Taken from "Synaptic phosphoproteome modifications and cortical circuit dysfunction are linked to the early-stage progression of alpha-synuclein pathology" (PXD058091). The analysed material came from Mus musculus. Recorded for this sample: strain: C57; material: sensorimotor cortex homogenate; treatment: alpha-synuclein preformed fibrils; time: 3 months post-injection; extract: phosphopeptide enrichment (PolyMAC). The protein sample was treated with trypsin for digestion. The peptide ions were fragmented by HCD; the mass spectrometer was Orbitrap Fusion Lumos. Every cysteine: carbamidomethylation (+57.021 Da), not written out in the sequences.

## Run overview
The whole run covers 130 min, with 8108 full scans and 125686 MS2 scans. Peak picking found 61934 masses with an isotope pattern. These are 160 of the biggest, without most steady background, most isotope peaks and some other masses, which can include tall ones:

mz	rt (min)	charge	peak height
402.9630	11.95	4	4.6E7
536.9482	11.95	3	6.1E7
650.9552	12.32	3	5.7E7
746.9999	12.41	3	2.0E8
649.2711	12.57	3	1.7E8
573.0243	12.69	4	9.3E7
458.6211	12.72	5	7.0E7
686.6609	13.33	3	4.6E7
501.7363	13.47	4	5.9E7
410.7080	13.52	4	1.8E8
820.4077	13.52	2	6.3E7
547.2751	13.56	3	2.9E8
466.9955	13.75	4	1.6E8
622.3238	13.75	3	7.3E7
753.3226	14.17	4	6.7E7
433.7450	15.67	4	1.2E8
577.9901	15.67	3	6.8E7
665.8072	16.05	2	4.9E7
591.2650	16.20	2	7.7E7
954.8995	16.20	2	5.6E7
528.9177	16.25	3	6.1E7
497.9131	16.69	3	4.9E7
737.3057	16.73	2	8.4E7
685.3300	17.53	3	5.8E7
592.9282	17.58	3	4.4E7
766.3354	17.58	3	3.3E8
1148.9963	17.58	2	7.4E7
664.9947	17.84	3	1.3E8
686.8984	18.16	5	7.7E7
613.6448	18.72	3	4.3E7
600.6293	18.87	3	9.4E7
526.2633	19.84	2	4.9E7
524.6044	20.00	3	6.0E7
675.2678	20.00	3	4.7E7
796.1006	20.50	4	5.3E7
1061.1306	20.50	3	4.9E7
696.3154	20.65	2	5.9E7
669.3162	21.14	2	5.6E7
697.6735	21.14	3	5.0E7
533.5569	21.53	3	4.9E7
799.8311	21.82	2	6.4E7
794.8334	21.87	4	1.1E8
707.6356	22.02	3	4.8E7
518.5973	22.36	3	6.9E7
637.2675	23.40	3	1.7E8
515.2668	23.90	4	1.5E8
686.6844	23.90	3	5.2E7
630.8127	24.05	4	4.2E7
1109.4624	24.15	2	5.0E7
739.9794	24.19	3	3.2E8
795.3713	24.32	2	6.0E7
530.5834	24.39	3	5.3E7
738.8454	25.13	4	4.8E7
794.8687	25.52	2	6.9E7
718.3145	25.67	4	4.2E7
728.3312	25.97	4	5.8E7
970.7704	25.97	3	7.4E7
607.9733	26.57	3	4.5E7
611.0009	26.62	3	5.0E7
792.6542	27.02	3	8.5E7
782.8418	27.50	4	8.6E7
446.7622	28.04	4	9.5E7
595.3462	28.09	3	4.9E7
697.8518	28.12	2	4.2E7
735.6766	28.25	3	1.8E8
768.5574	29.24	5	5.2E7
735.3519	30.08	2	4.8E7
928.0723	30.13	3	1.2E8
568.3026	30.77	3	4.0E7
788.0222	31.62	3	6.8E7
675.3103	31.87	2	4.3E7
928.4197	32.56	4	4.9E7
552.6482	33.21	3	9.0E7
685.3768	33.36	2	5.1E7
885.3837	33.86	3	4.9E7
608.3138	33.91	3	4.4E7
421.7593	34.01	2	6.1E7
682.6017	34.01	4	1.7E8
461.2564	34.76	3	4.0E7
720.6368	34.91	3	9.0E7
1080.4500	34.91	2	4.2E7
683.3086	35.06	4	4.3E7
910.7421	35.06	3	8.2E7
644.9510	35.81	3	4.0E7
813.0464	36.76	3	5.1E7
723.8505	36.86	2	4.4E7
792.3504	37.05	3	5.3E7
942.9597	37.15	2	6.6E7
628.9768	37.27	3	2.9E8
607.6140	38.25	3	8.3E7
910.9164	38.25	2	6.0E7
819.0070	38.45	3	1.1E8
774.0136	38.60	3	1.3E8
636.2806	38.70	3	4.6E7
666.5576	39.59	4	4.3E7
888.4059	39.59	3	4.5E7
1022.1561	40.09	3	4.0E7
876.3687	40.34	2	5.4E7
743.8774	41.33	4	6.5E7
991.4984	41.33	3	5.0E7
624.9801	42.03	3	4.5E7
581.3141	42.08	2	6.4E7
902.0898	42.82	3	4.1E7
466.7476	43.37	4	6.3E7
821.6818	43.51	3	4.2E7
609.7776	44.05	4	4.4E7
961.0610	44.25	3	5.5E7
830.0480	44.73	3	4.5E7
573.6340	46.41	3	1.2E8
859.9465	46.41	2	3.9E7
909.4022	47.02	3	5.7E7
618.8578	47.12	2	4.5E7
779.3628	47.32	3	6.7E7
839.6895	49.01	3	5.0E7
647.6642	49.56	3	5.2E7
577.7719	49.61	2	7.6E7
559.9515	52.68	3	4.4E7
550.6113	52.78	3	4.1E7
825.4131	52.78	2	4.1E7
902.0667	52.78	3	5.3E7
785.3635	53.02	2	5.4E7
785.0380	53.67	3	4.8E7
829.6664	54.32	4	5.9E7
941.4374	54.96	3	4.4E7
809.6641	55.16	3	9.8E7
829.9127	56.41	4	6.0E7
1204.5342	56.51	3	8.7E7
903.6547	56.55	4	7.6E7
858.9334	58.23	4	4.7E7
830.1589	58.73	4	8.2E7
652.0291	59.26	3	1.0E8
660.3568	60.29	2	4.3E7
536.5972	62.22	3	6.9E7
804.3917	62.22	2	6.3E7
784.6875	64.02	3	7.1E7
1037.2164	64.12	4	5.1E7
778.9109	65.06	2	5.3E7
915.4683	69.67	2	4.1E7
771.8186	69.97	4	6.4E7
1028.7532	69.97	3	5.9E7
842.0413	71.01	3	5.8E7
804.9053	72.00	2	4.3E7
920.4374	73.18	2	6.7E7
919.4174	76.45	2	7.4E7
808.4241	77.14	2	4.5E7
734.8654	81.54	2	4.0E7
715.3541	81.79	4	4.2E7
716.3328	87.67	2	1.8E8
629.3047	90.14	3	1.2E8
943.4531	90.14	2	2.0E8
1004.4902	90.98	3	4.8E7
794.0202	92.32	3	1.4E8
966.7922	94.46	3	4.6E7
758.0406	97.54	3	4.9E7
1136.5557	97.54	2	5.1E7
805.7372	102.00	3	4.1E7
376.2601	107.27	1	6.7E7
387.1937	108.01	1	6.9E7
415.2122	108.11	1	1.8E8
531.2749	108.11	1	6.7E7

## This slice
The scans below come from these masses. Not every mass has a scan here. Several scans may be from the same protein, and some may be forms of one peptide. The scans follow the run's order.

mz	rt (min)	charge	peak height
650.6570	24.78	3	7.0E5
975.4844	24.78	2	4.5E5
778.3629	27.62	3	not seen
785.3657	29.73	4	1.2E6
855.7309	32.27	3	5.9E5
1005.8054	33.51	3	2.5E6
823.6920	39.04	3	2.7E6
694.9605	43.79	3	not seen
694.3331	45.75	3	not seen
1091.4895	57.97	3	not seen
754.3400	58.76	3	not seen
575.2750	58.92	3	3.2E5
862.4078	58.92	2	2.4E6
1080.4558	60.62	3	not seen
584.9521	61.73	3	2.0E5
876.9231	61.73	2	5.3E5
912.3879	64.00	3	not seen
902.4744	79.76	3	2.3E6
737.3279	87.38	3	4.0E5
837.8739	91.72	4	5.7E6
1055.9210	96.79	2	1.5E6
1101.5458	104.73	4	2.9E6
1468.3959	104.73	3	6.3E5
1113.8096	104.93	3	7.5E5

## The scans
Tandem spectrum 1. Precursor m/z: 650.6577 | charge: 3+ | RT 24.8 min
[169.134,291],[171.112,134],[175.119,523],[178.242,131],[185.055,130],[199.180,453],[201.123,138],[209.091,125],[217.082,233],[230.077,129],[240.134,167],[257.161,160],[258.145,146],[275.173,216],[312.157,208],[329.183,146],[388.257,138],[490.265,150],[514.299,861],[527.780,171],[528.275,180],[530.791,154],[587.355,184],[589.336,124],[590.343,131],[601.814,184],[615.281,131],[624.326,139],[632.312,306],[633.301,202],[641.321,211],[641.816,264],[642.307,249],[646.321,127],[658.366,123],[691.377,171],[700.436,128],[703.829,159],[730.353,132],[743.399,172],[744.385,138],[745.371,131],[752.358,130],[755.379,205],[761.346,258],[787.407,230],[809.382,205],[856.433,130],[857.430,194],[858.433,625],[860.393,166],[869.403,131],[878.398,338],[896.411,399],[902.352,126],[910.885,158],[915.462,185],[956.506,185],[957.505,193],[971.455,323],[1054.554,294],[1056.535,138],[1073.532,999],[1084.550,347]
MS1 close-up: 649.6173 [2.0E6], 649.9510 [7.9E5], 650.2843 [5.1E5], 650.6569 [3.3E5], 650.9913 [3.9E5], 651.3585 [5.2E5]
Assignments:
171.112 a2
240.134 internal PAA
257.161 y2-H2O
258.145 y2-NH3
275.173 y2
312.157 internal PVD
329.183 y3-NH3
514.299 y5
527.780 y10 2+
743.399 y7
752.358 b8
809.382 b9
858.433 y8
878.398 b10-H2O
896.411 b10
957.505 y9
1054.554 y10
Sequence: TPGPPSSQGSPVDTQPAAQK
Posterior probability: 0.90
From: Synaptojanin-1 (Synj1, Q8CHC4)
Looks chimeric with: IIGTQEQLNQR/2 at m/z 650.36, with y1 175.119, y5 658.366, y6 787.407, y7 915.462, y9 1073.532

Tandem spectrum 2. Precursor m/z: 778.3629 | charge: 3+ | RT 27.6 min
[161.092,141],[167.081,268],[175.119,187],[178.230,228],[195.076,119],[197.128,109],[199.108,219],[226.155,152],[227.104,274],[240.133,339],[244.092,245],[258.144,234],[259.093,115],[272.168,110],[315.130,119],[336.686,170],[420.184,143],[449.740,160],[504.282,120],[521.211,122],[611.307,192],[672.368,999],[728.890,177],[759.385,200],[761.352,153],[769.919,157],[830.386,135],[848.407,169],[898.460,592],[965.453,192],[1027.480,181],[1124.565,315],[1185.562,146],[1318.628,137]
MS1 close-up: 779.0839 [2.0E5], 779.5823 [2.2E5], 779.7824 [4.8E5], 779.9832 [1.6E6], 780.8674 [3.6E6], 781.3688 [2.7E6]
Assignments:
161.092 a2
199.108 internal PE-CO
227.104 internal PE
258.144 y2-NH3
336.686 y7 2+
449.740 y9 2+
504.282 y5
611.307 y12 2+
672.368 y7
830.386 b16-H3PO4 2+
898.460 y9
1124.565 y11
Sequence: TSNSVEKT[Phospho]PSPPEPEPAGTAQK with an M+1 precursor
Posterior probability: 0.30
Runners-up: TSNSVEKTPS[Phospho]PPEPEPAGTAQK with an M+1 precursor, 0.30; TSNS[Phospho]VEKTPSPPEPEPAGTAQK with an M+1 precursor, 0.10; TS[Phospho]NSVEKTPSPPEPEPAGTAQK with an M+1 precursor, 0.10
The fragments leave the site open.
From: Breast carcinoma-amplified sequence 1 homolog (Bcas1, Q80YN3)

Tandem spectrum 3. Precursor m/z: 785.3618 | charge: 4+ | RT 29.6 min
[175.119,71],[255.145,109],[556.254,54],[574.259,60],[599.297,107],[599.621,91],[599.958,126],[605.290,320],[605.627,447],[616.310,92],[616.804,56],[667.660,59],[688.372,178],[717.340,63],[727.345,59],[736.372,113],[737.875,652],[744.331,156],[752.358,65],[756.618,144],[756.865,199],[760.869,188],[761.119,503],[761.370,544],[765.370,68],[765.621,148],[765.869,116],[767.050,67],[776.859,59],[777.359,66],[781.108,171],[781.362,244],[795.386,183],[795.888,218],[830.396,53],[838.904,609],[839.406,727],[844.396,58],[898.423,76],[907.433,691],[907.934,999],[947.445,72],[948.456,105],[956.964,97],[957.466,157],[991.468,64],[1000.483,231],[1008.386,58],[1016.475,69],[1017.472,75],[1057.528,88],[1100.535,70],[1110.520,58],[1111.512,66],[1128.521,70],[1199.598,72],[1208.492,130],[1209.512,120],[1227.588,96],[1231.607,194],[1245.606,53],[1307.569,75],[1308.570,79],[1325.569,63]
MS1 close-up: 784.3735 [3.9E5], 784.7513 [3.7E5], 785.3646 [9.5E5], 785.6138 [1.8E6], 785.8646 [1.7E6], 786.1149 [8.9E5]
Assignments:
175.119 y1
255.145 y2-NH3
574.259 b6
605.290 y16 3+
605.627 y16 3+ 13C
616.310 y11 2+
737.875 y13 2+
744.331 b8-H3PO4
760.869 parent-H3PO4 4+
761.119 parent-H3PO4 4+ 13C
761.370 parent-H3PO4 4+ 13C2
781.108 parent-NH3 4+
781.362 parent-NH3 4+ 13C
795.386 y14 2+
795.888 y14 2+ 13C
830.396 y15-NH3 2+
838.904 y15 2+
839.406 y15 2+ 13C
898.423 y16-H2O 2+
907.433 y16 2+
907.934 y16 2+ 13C
948.456 y17-NH3 2+
956.964 y17 2+
957.466 y17 2+ 13C
1000.483 y18 2+
1008.386 b10-H2O
1100.535 y20 2+
1128.521 b12-H3PO4
1208.492 b12-H2O
1227.588 b13-H3PO4
1231.607 y11
1307.569 b13-H2O
1308.570 b13-H2O 13C
1325.569 b13
Sequence: GSESGRST[Phospho]PSLSVHSDSRPPSSTYQQAPR
Posterior probability: 0.35
Runners-up: GSESGRS[Phospho]TPSLSVHSDSRPPSSTYQQAPR, 0.30; GS[Phospho]ESGRSTPSLSVHSDSRPPSSTYQQAPR, 0.10; GSES[Phospho]GRSTPSLSVHSDSRPPSSTYQQAPR, 0.10
The fragments leave the site open.
From: Actin-binding LIM protein 2 (Ablim2, Q8BL65)

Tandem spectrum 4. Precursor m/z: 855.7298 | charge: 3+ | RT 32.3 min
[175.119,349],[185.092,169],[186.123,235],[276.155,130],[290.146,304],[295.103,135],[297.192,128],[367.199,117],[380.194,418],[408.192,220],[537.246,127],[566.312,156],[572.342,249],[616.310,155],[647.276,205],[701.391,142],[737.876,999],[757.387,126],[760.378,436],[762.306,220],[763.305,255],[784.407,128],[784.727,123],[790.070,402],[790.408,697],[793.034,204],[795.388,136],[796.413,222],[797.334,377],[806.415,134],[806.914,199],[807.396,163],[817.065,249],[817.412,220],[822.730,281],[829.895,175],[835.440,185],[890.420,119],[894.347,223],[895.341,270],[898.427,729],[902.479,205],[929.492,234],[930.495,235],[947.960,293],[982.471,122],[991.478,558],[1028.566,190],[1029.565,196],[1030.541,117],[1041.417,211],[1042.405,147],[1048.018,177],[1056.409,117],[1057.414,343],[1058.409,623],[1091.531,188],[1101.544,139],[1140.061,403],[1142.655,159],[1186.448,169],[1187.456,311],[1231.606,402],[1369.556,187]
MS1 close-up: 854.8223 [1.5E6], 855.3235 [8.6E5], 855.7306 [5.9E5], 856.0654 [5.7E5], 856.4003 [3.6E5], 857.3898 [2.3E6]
Assignments:
175.119 y1
616.310 y11 2+
737.876 y13 2+
793.034 y21 3+
795.388 y14 2+
829.895 y15-H3PO4 2+
898.427 y16-H3PO4 2+
947.960 y17-H3PO4 2+
991.478 y18-H3PO4 2+
1048.018 y19-H3PO4 2+
1091.531 y20-H3PO4 2+
1140.061 y21-H3PO4 2+
1231.606 y11
Sequence: STPSLSVHS[Phospho]DSRPPSSTYQQAPR
Posterior probability: 0.99
From: Actin-binding LIM protein 2 (Ablim2, Q8BL65)

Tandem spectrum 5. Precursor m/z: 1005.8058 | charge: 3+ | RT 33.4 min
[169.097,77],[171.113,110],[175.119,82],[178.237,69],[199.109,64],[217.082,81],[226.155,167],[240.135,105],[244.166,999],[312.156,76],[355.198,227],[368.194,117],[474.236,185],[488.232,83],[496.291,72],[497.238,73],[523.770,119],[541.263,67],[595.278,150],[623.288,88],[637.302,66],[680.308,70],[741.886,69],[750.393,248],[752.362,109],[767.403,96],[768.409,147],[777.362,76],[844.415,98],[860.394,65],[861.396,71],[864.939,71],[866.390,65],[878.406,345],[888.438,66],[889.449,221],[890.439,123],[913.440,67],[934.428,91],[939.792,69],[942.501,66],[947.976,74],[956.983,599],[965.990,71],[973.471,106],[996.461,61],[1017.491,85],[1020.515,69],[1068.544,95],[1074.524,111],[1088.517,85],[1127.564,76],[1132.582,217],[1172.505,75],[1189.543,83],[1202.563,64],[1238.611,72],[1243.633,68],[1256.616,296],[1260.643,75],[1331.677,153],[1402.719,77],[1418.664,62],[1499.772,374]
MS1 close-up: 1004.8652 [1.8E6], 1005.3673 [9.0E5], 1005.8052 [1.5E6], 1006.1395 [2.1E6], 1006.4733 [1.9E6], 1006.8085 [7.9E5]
Assignments:
169.097 internal PA
171.113 a2
199.109 b2
217.082 internal DT
226.155 y2-H2O
240.135 internal PAA
244.166 y2
312.156 internal PVD
355.198 y3-H2O
368.194 internal QPAA
496.291 internal PAAQK
497.238 internal PPSSQ
541.263 internal PVDTQ
741.886 y14-NH3 2+
750.393 y14 2+
752.362 b8
864.939 y16 2+
878.406 b10-H3PO4
889.449 y8
913.440 y17-H2O 2+
1020.515 y19 2+
1074.524 b12-H3PO4
1132.582 y10
1172.505 b12
1189.543 b13-H3PO4
1243.633 y11-NH3
1260.643 y11
1331.677 y12
1402.719 y13
1418.664 b15-H3PO4
1499.772 y14
Sequence: TPGPPSSQGS[Phospho]PVDTQPAAQKDSSQTLEPK
Posterior probability: 0.75
From: Synaptojanin-1 (Synj1, Q8CHC4), if the peptide is right

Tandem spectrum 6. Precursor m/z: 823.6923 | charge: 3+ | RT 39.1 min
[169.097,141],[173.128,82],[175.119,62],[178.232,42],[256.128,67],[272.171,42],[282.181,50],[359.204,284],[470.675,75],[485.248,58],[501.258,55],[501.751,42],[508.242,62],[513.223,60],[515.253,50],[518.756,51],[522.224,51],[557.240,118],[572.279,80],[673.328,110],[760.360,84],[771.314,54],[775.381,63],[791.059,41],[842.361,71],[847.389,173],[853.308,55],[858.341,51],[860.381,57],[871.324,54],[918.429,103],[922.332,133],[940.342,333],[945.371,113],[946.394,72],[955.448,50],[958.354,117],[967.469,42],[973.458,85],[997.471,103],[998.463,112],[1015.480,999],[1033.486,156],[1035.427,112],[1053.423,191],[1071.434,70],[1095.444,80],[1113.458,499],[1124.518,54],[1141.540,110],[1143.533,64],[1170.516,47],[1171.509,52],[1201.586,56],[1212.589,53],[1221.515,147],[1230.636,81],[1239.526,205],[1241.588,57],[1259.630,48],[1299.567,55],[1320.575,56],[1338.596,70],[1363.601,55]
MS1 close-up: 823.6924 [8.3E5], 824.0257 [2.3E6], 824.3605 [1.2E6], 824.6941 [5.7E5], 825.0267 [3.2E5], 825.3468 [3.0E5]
Assignments:
169.097 internal PA
175.119 y1
256.128 internal PAS
359.204 y3
470.675 b8-H2O 2+
485.248 y5-H3PO4
508.242 y11-H3PO4 2+
557.240 y11 2+
572.279 y6-H3PO4
673.328 y7-H3PO4
760.360 y8-H3PO4
771.314 y7
847.389 y9-H3PO4
853.308 b7-H2O
858.341 y8
860.381 b8-H3PO4
871.324 b7
918.429 y10-H3PO4
940.342 b8-H2O
945.371 y9
958.354 b8
973.458 b9-H3PO4
1015.480 y11-H3PO4
1053.423 b9-H2O
1071.434 b9
1095.444 y11-H2O
1113.458 y11
1170.516 b10
1171.509 b10 13C
1201.586 y13-H3PO4
1239.526 b11-H2O
1299.567 y13
1338.596 b12-H2O
Sequence: ETRTS[Phospho]SESIVSVPASSTSGS[Phospho]PSR
Posterior probability: 0.35
Runners-up: ET[Phospho]RTSSESIVSVPASSTSGS[Phospho]PSR, 0.20; ETRT[Phospho]SSESIVSVPASSTSGS[Phospho]PSR, 0.20; ETRTSS[Phospho]ESIVSVPASSTSGS[Phospho]PSR, 0.15
The fragments leave the site open.
From: Actin-binding LIM protein 2 (Ablim2, Q8BL65)

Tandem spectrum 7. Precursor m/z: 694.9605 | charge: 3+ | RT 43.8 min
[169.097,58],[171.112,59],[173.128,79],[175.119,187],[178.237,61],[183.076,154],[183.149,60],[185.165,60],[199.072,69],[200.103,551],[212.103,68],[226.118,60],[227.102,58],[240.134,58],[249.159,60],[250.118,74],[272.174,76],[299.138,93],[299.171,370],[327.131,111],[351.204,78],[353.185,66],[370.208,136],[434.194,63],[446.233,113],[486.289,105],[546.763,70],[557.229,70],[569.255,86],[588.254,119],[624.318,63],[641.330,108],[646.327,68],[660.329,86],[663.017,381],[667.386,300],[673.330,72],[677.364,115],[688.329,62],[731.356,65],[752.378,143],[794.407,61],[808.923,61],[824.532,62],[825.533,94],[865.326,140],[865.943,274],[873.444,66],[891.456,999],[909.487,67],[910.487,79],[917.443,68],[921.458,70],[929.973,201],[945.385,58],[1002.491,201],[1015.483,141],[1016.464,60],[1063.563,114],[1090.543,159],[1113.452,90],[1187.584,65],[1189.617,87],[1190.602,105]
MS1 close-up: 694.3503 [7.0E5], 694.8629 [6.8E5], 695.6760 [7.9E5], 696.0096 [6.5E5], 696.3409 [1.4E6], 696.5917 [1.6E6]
Assignments:
175.119 y1
446.233 y4
557.229 y11 2+
1015.483 y11-H3PO4
1113.452 y11
Sequence: TSSESIVS[Phospho]VPASST[Phospho]SGSPSR
Posterior probability: 0.10
Runners-up: TSSESIVS[Phospho]VPASSTS[Phospho]GSPSR, 0.10; TSSES[Phospho]IVSVPASST[Phospho]SGSPSR, 0.05; TSSES[Phospho]IVSVPASSTS[Phospho]GSPSR, 0.05
The fragments leave the site open.
From: Actin-binding LIM protein 2 (Ablim2, Q8BL65), if the peptide is right
Looks chimeric with: AQVAQPGGDTIFGK/2 at m/z 694.86, with b2 200.103, b3 299.171, y3 351.204, b4 370.208, y9 891.456, y11 1090.543, y12 1189.617

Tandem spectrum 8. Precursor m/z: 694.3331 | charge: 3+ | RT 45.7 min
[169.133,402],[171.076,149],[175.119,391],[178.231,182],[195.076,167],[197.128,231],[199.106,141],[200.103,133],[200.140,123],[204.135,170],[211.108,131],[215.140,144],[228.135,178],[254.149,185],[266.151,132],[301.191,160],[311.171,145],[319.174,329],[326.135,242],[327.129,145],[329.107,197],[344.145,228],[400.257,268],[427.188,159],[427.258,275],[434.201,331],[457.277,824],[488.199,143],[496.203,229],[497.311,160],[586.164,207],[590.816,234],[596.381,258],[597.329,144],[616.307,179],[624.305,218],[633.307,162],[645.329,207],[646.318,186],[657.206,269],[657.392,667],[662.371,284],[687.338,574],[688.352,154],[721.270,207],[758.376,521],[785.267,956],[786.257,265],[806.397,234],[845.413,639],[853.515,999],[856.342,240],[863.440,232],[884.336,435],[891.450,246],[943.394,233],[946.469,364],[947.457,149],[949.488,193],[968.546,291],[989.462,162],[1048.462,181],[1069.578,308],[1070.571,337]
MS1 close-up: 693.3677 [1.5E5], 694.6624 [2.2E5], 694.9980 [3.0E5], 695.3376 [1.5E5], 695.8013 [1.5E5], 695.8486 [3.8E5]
Assignments:
204.135 y2
254.149 internal GPV
311.171 internal GPVG
329.107 b5 2+
344.145 b6-H3PO4 2+
400.257 y4
427.258 y9 2+
457.277 y5
488.199 b4-H3PO4
586.164 b4
590.816 y12-NH3 2+
657.206 b5
657.392 y7
721.270 b6-CH4SO
785.267 b6
853.515 y9
856.342 a7
884.336 b7
968.546 y10
1069.578 y11
Sequence: RM[Oxidation]S[Phospho]DAQVQTDPVSIGPVGK
Posterior probability: 0.99
From: Breast carcinoma-amplified sequence 1 homolog (Bcas1, Q80YN3)

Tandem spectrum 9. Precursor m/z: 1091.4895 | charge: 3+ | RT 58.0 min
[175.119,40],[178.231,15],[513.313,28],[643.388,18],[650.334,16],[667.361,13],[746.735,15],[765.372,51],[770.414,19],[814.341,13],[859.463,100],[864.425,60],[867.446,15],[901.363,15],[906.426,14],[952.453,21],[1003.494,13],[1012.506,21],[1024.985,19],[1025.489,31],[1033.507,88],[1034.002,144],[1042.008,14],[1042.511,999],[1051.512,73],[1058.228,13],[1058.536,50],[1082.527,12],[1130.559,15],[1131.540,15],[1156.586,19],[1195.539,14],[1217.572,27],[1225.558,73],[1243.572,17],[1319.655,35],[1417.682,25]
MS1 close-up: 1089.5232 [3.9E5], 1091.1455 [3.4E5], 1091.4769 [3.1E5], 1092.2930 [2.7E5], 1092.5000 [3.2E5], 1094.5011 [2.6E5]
Assignments:
175.119 y1
513.313 y4
770.414 y6
864.425 y16-H3PO4 2+
901.363 b9-NH3
1217.572 y11
1417.682 y13
Sequence: GDADTRTNSPDLDSQS[Phospho]LSLSSGTDQEPLQR with an M+2 precursor
Posterior probability: 0.35
Runners-up: GDADTRTNSPDLDS[Phospho]QSLSLSSGTDQEPLQR with an M+2 precursor, 0.30; GDADTRTNS[Phospho]PDLDSQSLSLSSGTDQEPLQR with an M+2 precursor, 0.15; GDADTRTNSPDLDSQSLS[Phospho]LSSGTDQEPLQR with an M+2 precursor, 0.05
The fragments leave the site open.
From: Actin-binding LIM protein 2 (Ablim2, Q8BL65)

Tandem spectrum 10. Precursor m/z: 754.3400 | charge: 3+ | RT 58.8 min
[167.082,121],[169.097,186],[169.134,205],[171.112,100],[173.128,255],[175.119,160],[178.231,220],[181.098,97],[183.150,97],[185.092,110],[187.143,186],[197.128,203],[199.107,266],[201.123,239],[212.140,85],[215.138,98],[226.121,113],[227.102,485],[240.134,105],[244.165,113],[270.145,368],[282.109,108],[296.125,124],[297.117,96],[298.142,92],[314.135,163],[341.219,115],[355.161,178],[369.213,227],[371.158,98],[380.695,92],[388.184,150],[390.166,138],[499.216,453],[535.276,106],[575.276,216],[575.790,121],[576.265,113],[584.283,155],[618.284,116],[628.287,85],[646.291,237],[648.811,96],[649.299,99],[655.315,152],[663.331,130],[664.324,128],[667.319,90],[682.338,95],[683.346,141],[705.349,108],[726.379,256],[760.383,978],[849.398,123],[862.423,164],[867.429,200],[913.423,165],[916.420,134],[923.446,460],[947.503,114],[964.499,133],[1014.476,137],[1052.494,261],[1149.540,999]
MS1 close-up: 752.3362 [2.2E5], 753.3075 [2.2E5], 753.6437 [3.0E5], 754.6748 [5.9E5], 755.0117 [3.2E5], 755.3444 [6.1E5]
Assignments:
167.082 internal PS-H2O
169.134 internal VP-CO
173.128 a2
185.092 internal PS
197.128 internal VP
199.107 internal PE-CO
201.123 b2
226.121 internal PQ
227.102 internal PE
270.145 b3-H3PO4
296.125 internal PSE-H2O
314.135 internal PSE
355.161 internal PQE
369.213 b4-H3PO4
371.158 internal PSEG
380.695 y7 2+
390.166 internal PEY
499.216 internal PSEGQ
535.276 y5
575.276 y10 2+
648.811 y11 2+
663.331 y6
682.338 b7-H3PO4
760.383 y7
849.398 y15 2+
867.429 b9-H3PO4
923.446 y8
1014.476 b10-H3PO4
1052.494 y9
1149.540 y10
Sequence: TVS[Phospho]VPSEGQFPEYPQEGTTK
Posterior probability: 0.75
Runners-up: TVSVPS[Phospho]EGQFPEYPQEGTTK, 0.20
The fragments leave the site open.
From: RAS protein activator like 2 (Rasal2, E9PW37)

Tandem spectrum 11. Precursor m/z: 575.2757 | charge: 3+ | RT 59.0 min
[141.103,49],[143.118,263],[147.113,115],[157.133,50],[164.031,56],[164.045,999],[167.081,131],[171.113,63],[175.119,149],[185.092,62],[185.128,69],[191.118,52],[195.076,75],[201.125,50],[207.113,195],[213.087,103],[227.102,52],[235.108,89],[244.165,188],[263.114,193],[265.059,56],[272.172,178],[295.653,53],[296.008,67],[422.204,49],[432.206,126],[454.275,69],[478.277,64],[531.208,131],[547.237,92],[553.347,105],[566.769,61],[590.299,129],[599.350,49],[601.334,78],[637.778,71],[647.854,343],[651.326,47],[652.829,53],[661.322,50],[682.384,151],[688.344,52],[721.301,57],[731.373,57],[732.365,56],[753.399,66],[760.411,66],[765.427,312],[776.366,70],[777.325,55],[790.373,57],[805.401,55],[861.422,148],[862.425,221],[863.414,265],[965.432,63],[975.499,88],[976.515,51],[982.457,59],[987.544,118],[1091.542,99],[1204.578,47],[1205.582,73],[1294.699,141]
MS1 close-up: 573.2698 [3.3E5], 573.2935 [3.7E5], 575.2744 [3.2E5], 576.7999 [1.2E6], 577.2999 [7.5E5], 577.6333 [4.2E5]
Assignments:
175.119 y1
272.172 y2
432.206 y7 2+
454.275 y4-H3PO4
553.347 y5-H3PO4
651.326 y5
765.427 y7-H3PO4
790.373 b7
861.422 b8
863.414 y7
Sequence: LQESFQGAPDVIS[Phospho]PR
Posterior probability: 0.90
From: Tripartite motif-containing protein 46 (Trim46, Q7TNM2)

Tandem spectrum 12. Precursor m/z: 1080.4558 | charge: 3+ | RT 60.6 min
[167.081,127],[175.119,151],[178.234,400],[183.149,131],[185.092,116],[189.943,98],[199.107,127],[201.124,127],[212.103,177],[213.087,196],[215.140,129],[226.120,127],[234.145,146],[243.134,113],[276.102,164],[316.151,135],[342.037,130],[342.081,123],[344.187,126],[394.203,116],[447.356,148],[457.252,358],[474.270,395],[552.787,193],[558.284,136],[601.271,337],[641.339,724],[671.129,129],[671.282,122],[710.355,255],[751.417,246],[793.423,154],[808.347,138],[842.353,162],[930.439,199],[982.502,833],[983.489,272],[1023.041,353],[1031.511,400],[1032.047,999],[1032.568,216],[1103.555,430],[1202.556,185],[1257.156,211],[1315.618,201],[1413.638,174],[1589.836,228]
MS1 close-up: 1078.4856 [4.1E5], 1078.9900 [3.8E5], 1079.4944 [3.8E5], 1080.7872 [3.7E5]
Assignments:
175.119 y1
212.103 internal PGG
215.140 a2
243.134 b2
316.151 internal TVD
344.187 b3
457.252 y4
558.284 b5
601.271 y11-H3PO4 2+
641.339 y6
710.355 y7-H3PO4
808.347 y7
1413.638 y13-H3PO4
Sequence: LETVDPGGGGSWGADQEAPDPNS[Phospho]LS[Phospho]PSPQGR with an M+1 precursor
Posterior probability: 0.90
From: Phosphatidylinositol 4,5-bisphosphate 5-phosphatase A (Inpp5j, P59644)

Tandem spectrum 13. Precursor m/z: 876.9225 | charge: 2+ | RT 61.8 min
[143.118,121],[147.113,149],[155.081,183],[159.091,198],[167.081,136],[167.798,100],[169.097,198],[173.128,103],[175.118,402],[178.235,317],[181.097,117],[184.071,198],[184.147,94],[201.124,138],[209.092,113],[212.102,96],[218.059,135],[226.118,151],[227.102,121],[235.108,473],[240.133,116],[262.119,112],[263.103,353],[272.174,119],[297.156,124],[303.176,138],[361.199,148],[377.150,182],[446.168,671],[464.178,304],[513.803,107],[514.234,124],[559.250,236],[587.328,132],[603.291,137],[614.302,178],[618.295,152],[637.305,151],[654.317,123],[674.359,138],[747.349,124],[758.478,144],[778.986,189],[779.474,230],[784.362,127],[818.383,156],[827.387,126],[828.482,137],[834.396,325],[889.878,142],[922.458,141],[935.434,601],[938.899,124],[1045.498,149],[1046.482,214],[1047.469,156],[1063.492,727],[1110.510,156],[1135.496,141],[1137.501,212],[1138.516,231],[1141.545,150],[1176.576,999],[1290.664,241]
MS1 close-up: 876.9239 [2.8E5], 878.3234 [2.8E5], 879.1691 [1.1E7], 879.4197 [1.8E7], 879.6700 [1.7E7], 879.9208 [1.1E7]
Assignments:
173.128 internal SI-CO
175.118 y1
201.124 internal SI
235.108 a2
262.119 internal FN
263.103 b2
303.176 y2
377.150 b3
446.168 b4-H2O
464.178 b4
559.250 b5-H2O
587.328 y5
674.359 y6
834.396 y7
935.434 y8
1045.498 y9-H2O
1046.482 y9-NH3
1063.492 y9
1176.576 y10
Sequence: DFNSIIQTCSGNIQR
Posterior probability: 0.99
From: Syntaxin-12 (Stx12, Q9ER00)

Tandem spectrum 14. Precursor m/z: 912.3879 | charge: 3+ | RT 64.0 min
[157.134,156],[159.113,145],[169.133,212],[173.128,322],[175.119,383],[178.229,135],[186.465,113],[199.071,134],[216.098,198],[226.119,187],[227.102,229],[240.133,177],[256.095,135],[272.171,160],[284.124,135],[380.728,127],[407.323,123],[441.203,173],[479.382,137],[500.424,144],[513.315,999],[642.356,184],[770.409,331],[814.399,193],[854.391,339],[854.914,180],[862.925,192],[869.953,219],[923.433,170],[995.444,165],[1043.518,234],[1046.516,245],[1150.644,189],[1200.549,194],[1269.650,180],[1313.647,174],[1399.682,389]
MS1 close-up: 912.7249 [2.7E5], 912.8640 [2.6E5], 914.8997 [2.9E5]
Assignments:
175.119 y1
199.071 b2-NH3
216.098 b2
513.315 y4
642.356 y5
770.409 y6
1043.518 y9
1399.682 y13-H3PO4
Sequence: TNS[Phospho]PDLDSQSLSLS[Phospho]SGTDQEPLQR
Posterior probability: 0.35
Runners-up: TNS[Phospho]PDLDSQSLSLSS[Phospho]GTDQEPLQR, 0.30; TNSPDLDS[Phospho]QSLSLS[Phospho]SGTDQEPLQR, 0.05; TNSPDLDS[Phospho]QSLSLSS[Phospho]GTDQEPLQR, 0.05
The fragments leave the site open.
From: Actin-binding LIM protein 2 (Ablim2, Q8BL65), if the peptide is right

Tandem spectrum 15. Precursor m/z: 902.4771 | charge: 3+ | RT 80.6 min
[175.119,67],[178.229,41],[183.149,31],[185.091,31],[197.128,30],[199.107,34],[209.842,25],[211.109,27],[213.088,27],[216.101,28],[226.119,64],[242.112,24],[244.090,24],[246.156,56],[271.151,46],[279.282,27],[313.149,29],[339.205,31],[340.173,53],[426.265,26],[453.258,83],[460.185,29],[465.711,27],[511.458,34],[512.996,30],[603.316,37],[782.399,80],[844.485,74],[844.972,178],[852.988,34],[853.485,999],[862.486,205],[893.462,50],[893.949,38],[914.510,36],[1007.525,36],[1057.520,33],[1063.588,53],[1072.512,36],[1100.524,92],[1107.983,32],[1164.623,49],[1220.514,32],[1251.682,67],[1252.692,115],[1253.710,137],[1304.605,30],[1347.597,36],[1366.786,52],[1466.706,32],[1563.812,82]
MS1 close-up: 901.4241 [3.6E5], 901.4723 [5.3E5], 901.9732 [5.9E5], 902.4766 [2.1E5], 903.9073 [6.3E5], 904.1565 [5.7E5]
Assignments: none
Sequence: not identified

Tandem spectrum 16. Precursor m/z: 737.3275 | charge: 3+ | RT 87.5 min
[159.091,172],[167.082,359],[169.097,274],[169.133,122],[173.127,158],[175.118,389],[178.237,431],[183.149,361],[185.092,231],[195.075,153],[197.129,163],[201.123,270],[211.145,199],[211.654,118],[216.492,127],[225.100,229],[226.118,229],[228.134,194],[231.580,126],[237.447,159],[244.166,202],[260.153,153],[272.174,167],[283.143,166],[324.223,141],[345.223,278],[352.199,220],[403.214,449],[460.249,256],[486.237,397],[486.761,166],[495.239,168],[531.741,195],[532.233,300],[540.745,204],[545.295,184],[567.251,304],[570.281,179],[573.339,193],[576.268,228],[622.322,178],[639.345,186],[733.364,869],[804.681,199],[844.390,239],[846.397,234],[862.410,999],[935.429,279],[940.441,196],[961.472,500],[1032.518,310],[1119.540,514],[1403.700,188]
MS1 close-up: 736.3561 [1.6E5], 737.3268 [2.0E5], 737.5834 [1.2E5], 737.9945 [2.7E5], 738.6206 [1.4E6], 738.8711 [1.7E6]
Assignments:
175.118 y1
225.100 b2
345.223 y3
460.249 y4
540.745 b10-H3PO4 2+
573.339 y5
576.268 b11-H3PO4 2+
733.364 y6
844.390 y7-H2O
862.410 y7
961.472 y8
1032.518 y9
1119.540 y10
Sequence: SHESLLS[Phospho]PCSAVECLDLGR
Posterior probability: 0.75
Runners-up: SHES[Phospho]LLSPCSAVECLDLGR, 0.15; S[Phospho]HESLLSPCSAVECLDLGR, 0.10
The fragments leave the site open.
From: RAS protein activator like 2 (Rasal2, E9PW37)

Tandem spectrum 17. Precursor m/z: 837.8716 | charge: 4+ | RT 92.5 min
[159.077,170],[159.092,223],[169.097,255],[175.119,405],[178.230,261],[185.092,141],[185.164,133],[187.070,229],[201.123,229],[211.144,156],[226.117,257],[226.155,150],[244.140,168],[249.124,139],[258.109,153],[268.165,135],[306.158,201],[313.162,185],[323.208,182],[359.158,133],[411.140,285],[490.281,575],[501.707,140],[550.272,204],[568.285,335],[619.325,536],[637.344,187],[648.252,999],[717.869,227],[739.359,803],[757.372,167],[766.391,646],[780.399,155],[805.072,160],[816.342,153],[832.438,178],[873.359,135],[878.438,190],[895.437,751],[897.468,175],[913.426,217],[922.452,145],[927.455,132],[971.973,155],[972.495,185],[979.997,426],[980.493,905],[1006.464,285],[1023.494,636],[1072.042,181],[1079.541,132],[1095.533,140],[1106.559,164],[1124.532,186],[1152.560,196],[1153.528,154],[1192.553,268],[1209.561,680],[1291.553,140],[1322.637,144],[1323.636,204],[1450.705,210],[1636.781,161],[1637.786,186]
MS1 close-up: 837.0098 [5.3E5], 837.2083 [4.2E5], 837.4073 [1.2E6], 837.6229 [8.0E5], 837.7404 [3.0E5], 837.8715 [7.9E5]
Assignments: none
Sequence: no peptide assigned

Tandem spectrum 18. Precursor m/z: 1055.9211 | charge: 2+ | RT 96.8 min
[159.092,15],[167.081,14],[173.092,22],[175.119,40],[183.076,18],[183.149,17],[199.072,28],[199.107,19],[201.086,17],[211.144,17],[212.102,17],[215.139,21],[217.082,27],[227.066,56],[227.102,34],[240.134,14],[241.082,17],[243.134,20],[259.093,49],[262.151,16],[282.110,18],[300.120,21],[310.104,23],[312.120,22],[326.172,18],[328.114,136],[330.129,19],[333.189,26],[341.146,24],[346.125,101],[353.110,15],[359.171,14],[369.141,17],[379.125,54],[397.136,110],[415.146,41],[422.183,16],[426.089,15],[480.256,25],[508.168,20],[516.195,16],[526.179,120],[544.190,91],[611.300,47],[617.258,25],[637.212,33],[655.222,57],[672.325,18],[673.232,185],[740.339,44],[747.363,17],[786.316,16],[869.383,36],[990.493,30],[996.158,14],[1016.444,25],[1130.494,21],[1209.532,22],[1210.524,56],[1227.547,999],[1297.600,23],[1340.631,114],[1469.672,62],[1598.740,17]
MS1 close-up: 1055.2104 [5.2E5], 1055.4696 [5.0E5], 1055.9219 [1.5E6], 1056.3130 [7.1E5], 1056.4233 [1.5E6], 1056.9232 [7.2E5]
Assignments:
175.119 y1
183.149 internal IP-CO
199.072 internal DT-H2O
211.144 internal IP
212.102 internal PN
215.139 internal EI-CO
217.082 internal DT
227.066 b2-H3PO4
241.082 internal EE-H2O
243.134 internal EI
259.093 internal EE
262.151 y2
328.114 b3-H3PO4
333.189 y3
346.125 internal SEE
359.171 internal PNF
415.146 b4-H3PO4
426.089 b3
480.256 y4
544.190 b5-H3PO4
611.300 y5
617.258 internal PNFEE
673.232 b6-H3PO4
740.339 y6
786.316 b7-H3PO4
869.383 y7
1016.444 y8
1130.494 y9
1209.532 y10-H2O
1210.524 y10-NH3
1227.547 y10
1340.631 y11
1469.672 y12
Sequence: [Acetyl]-S[Phospho]DTSEEIPNFEEMFASR
Posterior probability: 0.65
Runners-up: [Acetyl]-SDTS[Phospho]EEIPNFEEMFASR, 0.15; [Acetyl]-SDT[Phospho]SEEIPNFEEMFASR, 0.15
The fragments leave the site open.
From: RNA guanine-N7 methyltransferase activating subunit (Ramac, Q9CQY2)

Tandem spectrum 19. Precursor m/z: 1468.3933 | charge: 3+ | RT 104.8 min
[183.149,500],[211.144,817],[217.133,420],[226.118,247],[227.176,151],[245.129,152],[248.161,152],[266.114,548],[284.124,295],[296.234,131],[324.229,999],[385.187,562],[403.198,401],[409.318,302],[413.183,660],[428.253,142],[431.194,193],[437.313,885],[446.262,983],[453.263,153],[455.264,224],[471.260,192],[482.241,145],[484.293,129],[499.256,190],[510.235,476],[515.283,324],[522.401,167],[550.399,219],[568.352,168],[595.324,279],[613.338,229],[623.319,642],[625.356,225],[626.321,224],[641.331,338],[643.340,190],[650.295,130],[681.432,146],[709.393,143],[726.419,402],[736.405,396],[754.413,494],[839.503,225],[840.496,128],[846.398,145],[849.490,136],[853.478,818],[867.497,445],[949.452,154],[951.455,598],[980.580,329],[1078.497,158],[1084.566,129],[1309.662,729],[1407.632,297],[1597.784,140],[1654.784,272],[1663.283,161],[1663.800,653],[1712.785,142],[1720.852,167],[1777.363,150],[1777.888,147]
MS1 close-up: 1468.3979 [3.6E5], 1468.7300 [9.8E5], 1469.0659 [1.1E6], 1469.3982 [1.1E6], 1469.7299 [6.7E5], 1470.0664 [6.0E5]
Assignments:
183.149 internal PL-CO
211.144 internal PL
217.133 internal PF-CO
226.118 internal PQ
227.176 internal LI
245.129 internal PF
248.161 y2
266.114 b3-H2O
284.124 b3
324.229 internal PLI
403.198 a4
413.183 b4-H2O
428.253 y4-H2O
431.194 b4
437.313 internal PLIL
446.262 y4
455.264 internal PFPL
510.235 b5-H2O
515.283 y5-H3PO4
550.399 internal PLILL
568.352 internal PFPLI
613.338 a6
623.319 b6-H2O
641.331 b6
643.340 y6-H3PO4
650.295 internal PQFGGY
681.432 internal PFPLIL
726.419 a7
736.405 b7-H2O
754.413 b7
839.503 a8
849.490 b8-H2O
853.478 y8-H3PO4
867.497 b8
951.455 y8
980.580 b9
1309.662 y12-H3PO4
1407.632 y12
Sequence: EGPFPLILLPQFGGYWIEGTNHEISSLPETEPLQS[Phospho]PTTK
Posterior probability: 0.90
From: Rap1 GTPase-activating protein 1 (Rap1gap, A2ALS5)

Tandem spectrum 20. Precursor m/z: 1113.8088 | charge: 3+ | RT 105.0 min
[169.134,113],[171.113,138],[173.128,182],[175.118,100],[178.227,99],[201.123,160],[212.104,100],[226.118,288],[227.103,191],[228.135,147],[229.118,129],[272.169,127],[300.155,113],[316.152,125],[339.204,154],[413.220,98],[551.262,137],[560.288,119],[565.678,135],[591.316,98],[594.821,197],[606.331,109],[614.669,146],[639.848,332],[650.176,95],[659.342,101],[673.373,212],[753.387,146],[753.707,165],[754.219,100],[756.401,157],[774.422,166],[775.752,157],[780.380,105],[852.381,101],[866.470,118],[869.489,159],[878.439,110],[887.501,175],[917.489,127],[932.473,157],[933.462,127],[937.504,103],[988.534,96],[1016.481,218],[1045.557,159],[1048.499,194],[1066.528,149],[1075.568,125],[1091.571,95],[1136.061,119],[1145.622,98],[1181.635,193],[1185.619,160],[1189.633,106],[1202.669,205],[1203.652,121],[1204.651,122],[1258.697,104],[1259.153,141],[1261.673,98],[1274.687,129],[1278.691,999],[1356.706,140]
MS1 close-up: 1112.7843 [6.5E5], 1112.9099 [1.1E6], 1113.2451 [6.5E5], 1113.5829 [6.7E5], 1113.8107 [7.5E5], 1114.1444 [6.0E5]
Assignments:
300.155 internal AVE
413.220 internal PPFA
560.288 internal PPFAF
591.316 y11 2+
606.331 y6
639.848 y12 2+
673.373 internal PPFAFL
753.707 b13 2+
775.752 b15-H3PO4 2+
866.470 y8
937.504 y9
1181.635 y11
1261.673 y12-NH3
1278.691 y12
Sequence: YDPDS[Phospho]GHDS[Phospho]GAEDAAVEALPPFAFLTIGMGK with an M+1 precursor
Posterior probability: 0.60
From: Tripartite motif-containing protein 46 (Trim46, Q7TNM2), if the peptide is right

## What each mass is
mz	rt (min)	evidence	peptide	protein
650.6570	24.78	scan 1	TPGPPSSQGSPVDTQPAAQK	Synj1
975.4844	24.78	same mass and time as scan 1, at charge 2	TPGPPSSQGSPVDTQPAAQK	Synj1
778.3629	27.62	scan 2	TSNSVEKT[Phospho]PSPPEPEPAGTAQK with an M+1 precursor (site uncertain)	Bcas1
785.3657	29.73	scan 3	GSESGRST[Phospho]PSLSVHSDSRPPSSTYQQAPR (site uncertain)	Ablim2
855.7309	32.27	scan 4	STPSLSVHS[Phospho]DSRPPSSTYQQAPR	Ablim2
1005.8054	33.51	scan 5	TPGPPSSQGS[Phospho]PVDTQPAAQKDSSQTLEPK (uncertain)	Synj1, if the peptide is right
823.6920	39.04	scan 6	ETRTS[Phospho]SESIVSVPASSTSGS[Phospho]PSR (site uncertain)	Ablim2
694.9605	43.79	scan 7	TSSESIVS[Phospho]VPASST[Phospho]SGSPSR (only a guess)	Ablim2, if the peptide is right
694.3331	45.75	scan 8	RM[Oxidation]S[Phospho]DAQVQTDPVSIGPVGK	Bcas1
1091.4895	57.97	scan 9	GDADTRTNSPDLDSQS[Phospho]LSLSSGTDQEPLQR with an M+2 precursor (site uncertain)	Ablim2
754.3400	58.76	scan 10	TVS[Phospho]VPSEGQFPEYPQEGTTK (site uncertain)	Rasal2
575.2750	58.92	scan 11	LQESFQGAPDVIS[Phospho]PR	Trim46
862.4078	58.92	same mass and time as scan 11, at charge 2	LQESFQGAPDVIS[Phospho]PR	Trim46
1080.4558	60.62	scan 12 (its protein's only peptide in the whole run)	LETVDPGGGGSWGADQEAPDPNS[Phospho]LS[Phospho]PSPQGR with an M+1 precursor	Inpp5j (rests on one peptide)
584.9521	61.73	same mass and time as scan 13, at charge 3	DFNSIIQTCSGNIQR	Stx12
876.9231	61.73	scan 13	DFNSIIQTCSGNIQR	Stx12
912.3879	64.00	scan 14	TNS[Phospho]PDLDSQSLSLS[Phospho]SGTDQEPLQR (only a guess)	Ablim2, if the peptide is right
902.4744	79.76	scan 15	unknown	-
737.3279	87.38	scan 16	SHESLLS[Phospho]PCSAVECLDLGR (site uncertain)	Rasal2
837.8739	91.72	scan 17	unknown	-
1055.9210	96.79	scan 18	[Acetyl]-S[Phospho]DTSEEIPNFEEMFASR (site uncertain)	Ramac
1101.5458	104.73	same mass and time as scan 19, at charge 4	EGPFPLILLPQFGGYWIEGTNHEISSLPETEPLQS[Phospho]PTTK	Rap1gap
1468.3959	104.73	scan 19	EGPFPLILLPQFGGYWIEGTNHEISSLPETEPLQS[Phospho]PTTK	Rap1gap
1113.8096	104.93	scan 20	YDPDS[Phospho]GHDS[Phospho]GAEDAAVEALPPFAFLTIGMGK with an M+1 precursor (uncertain)	Trim46, if the peptide is right

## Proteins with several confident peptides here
- Scans 2 and 8: 2 peptides of Breast carcinoma-amplified sequence 1 homolog (Bcas1, Q80YN3). These scans cover residues 516-537 and 613-631 of its 633 residues.
- Scans 3, 4, 6 and 9: 4 peptides of Actin-binding LIM protein 2 (Ablim2, Q8BL65). These scans cover residues 275-297, 391-419 and 469-498 of its 612 residues. Scans 7 and 14 may belong here too.
- Scans 10 and 16: 2 peptides of RAS protein activator like 2 (Rasal2, E9PW37). These scans cover residues 131-150 and 236-254 of its 1286 residues.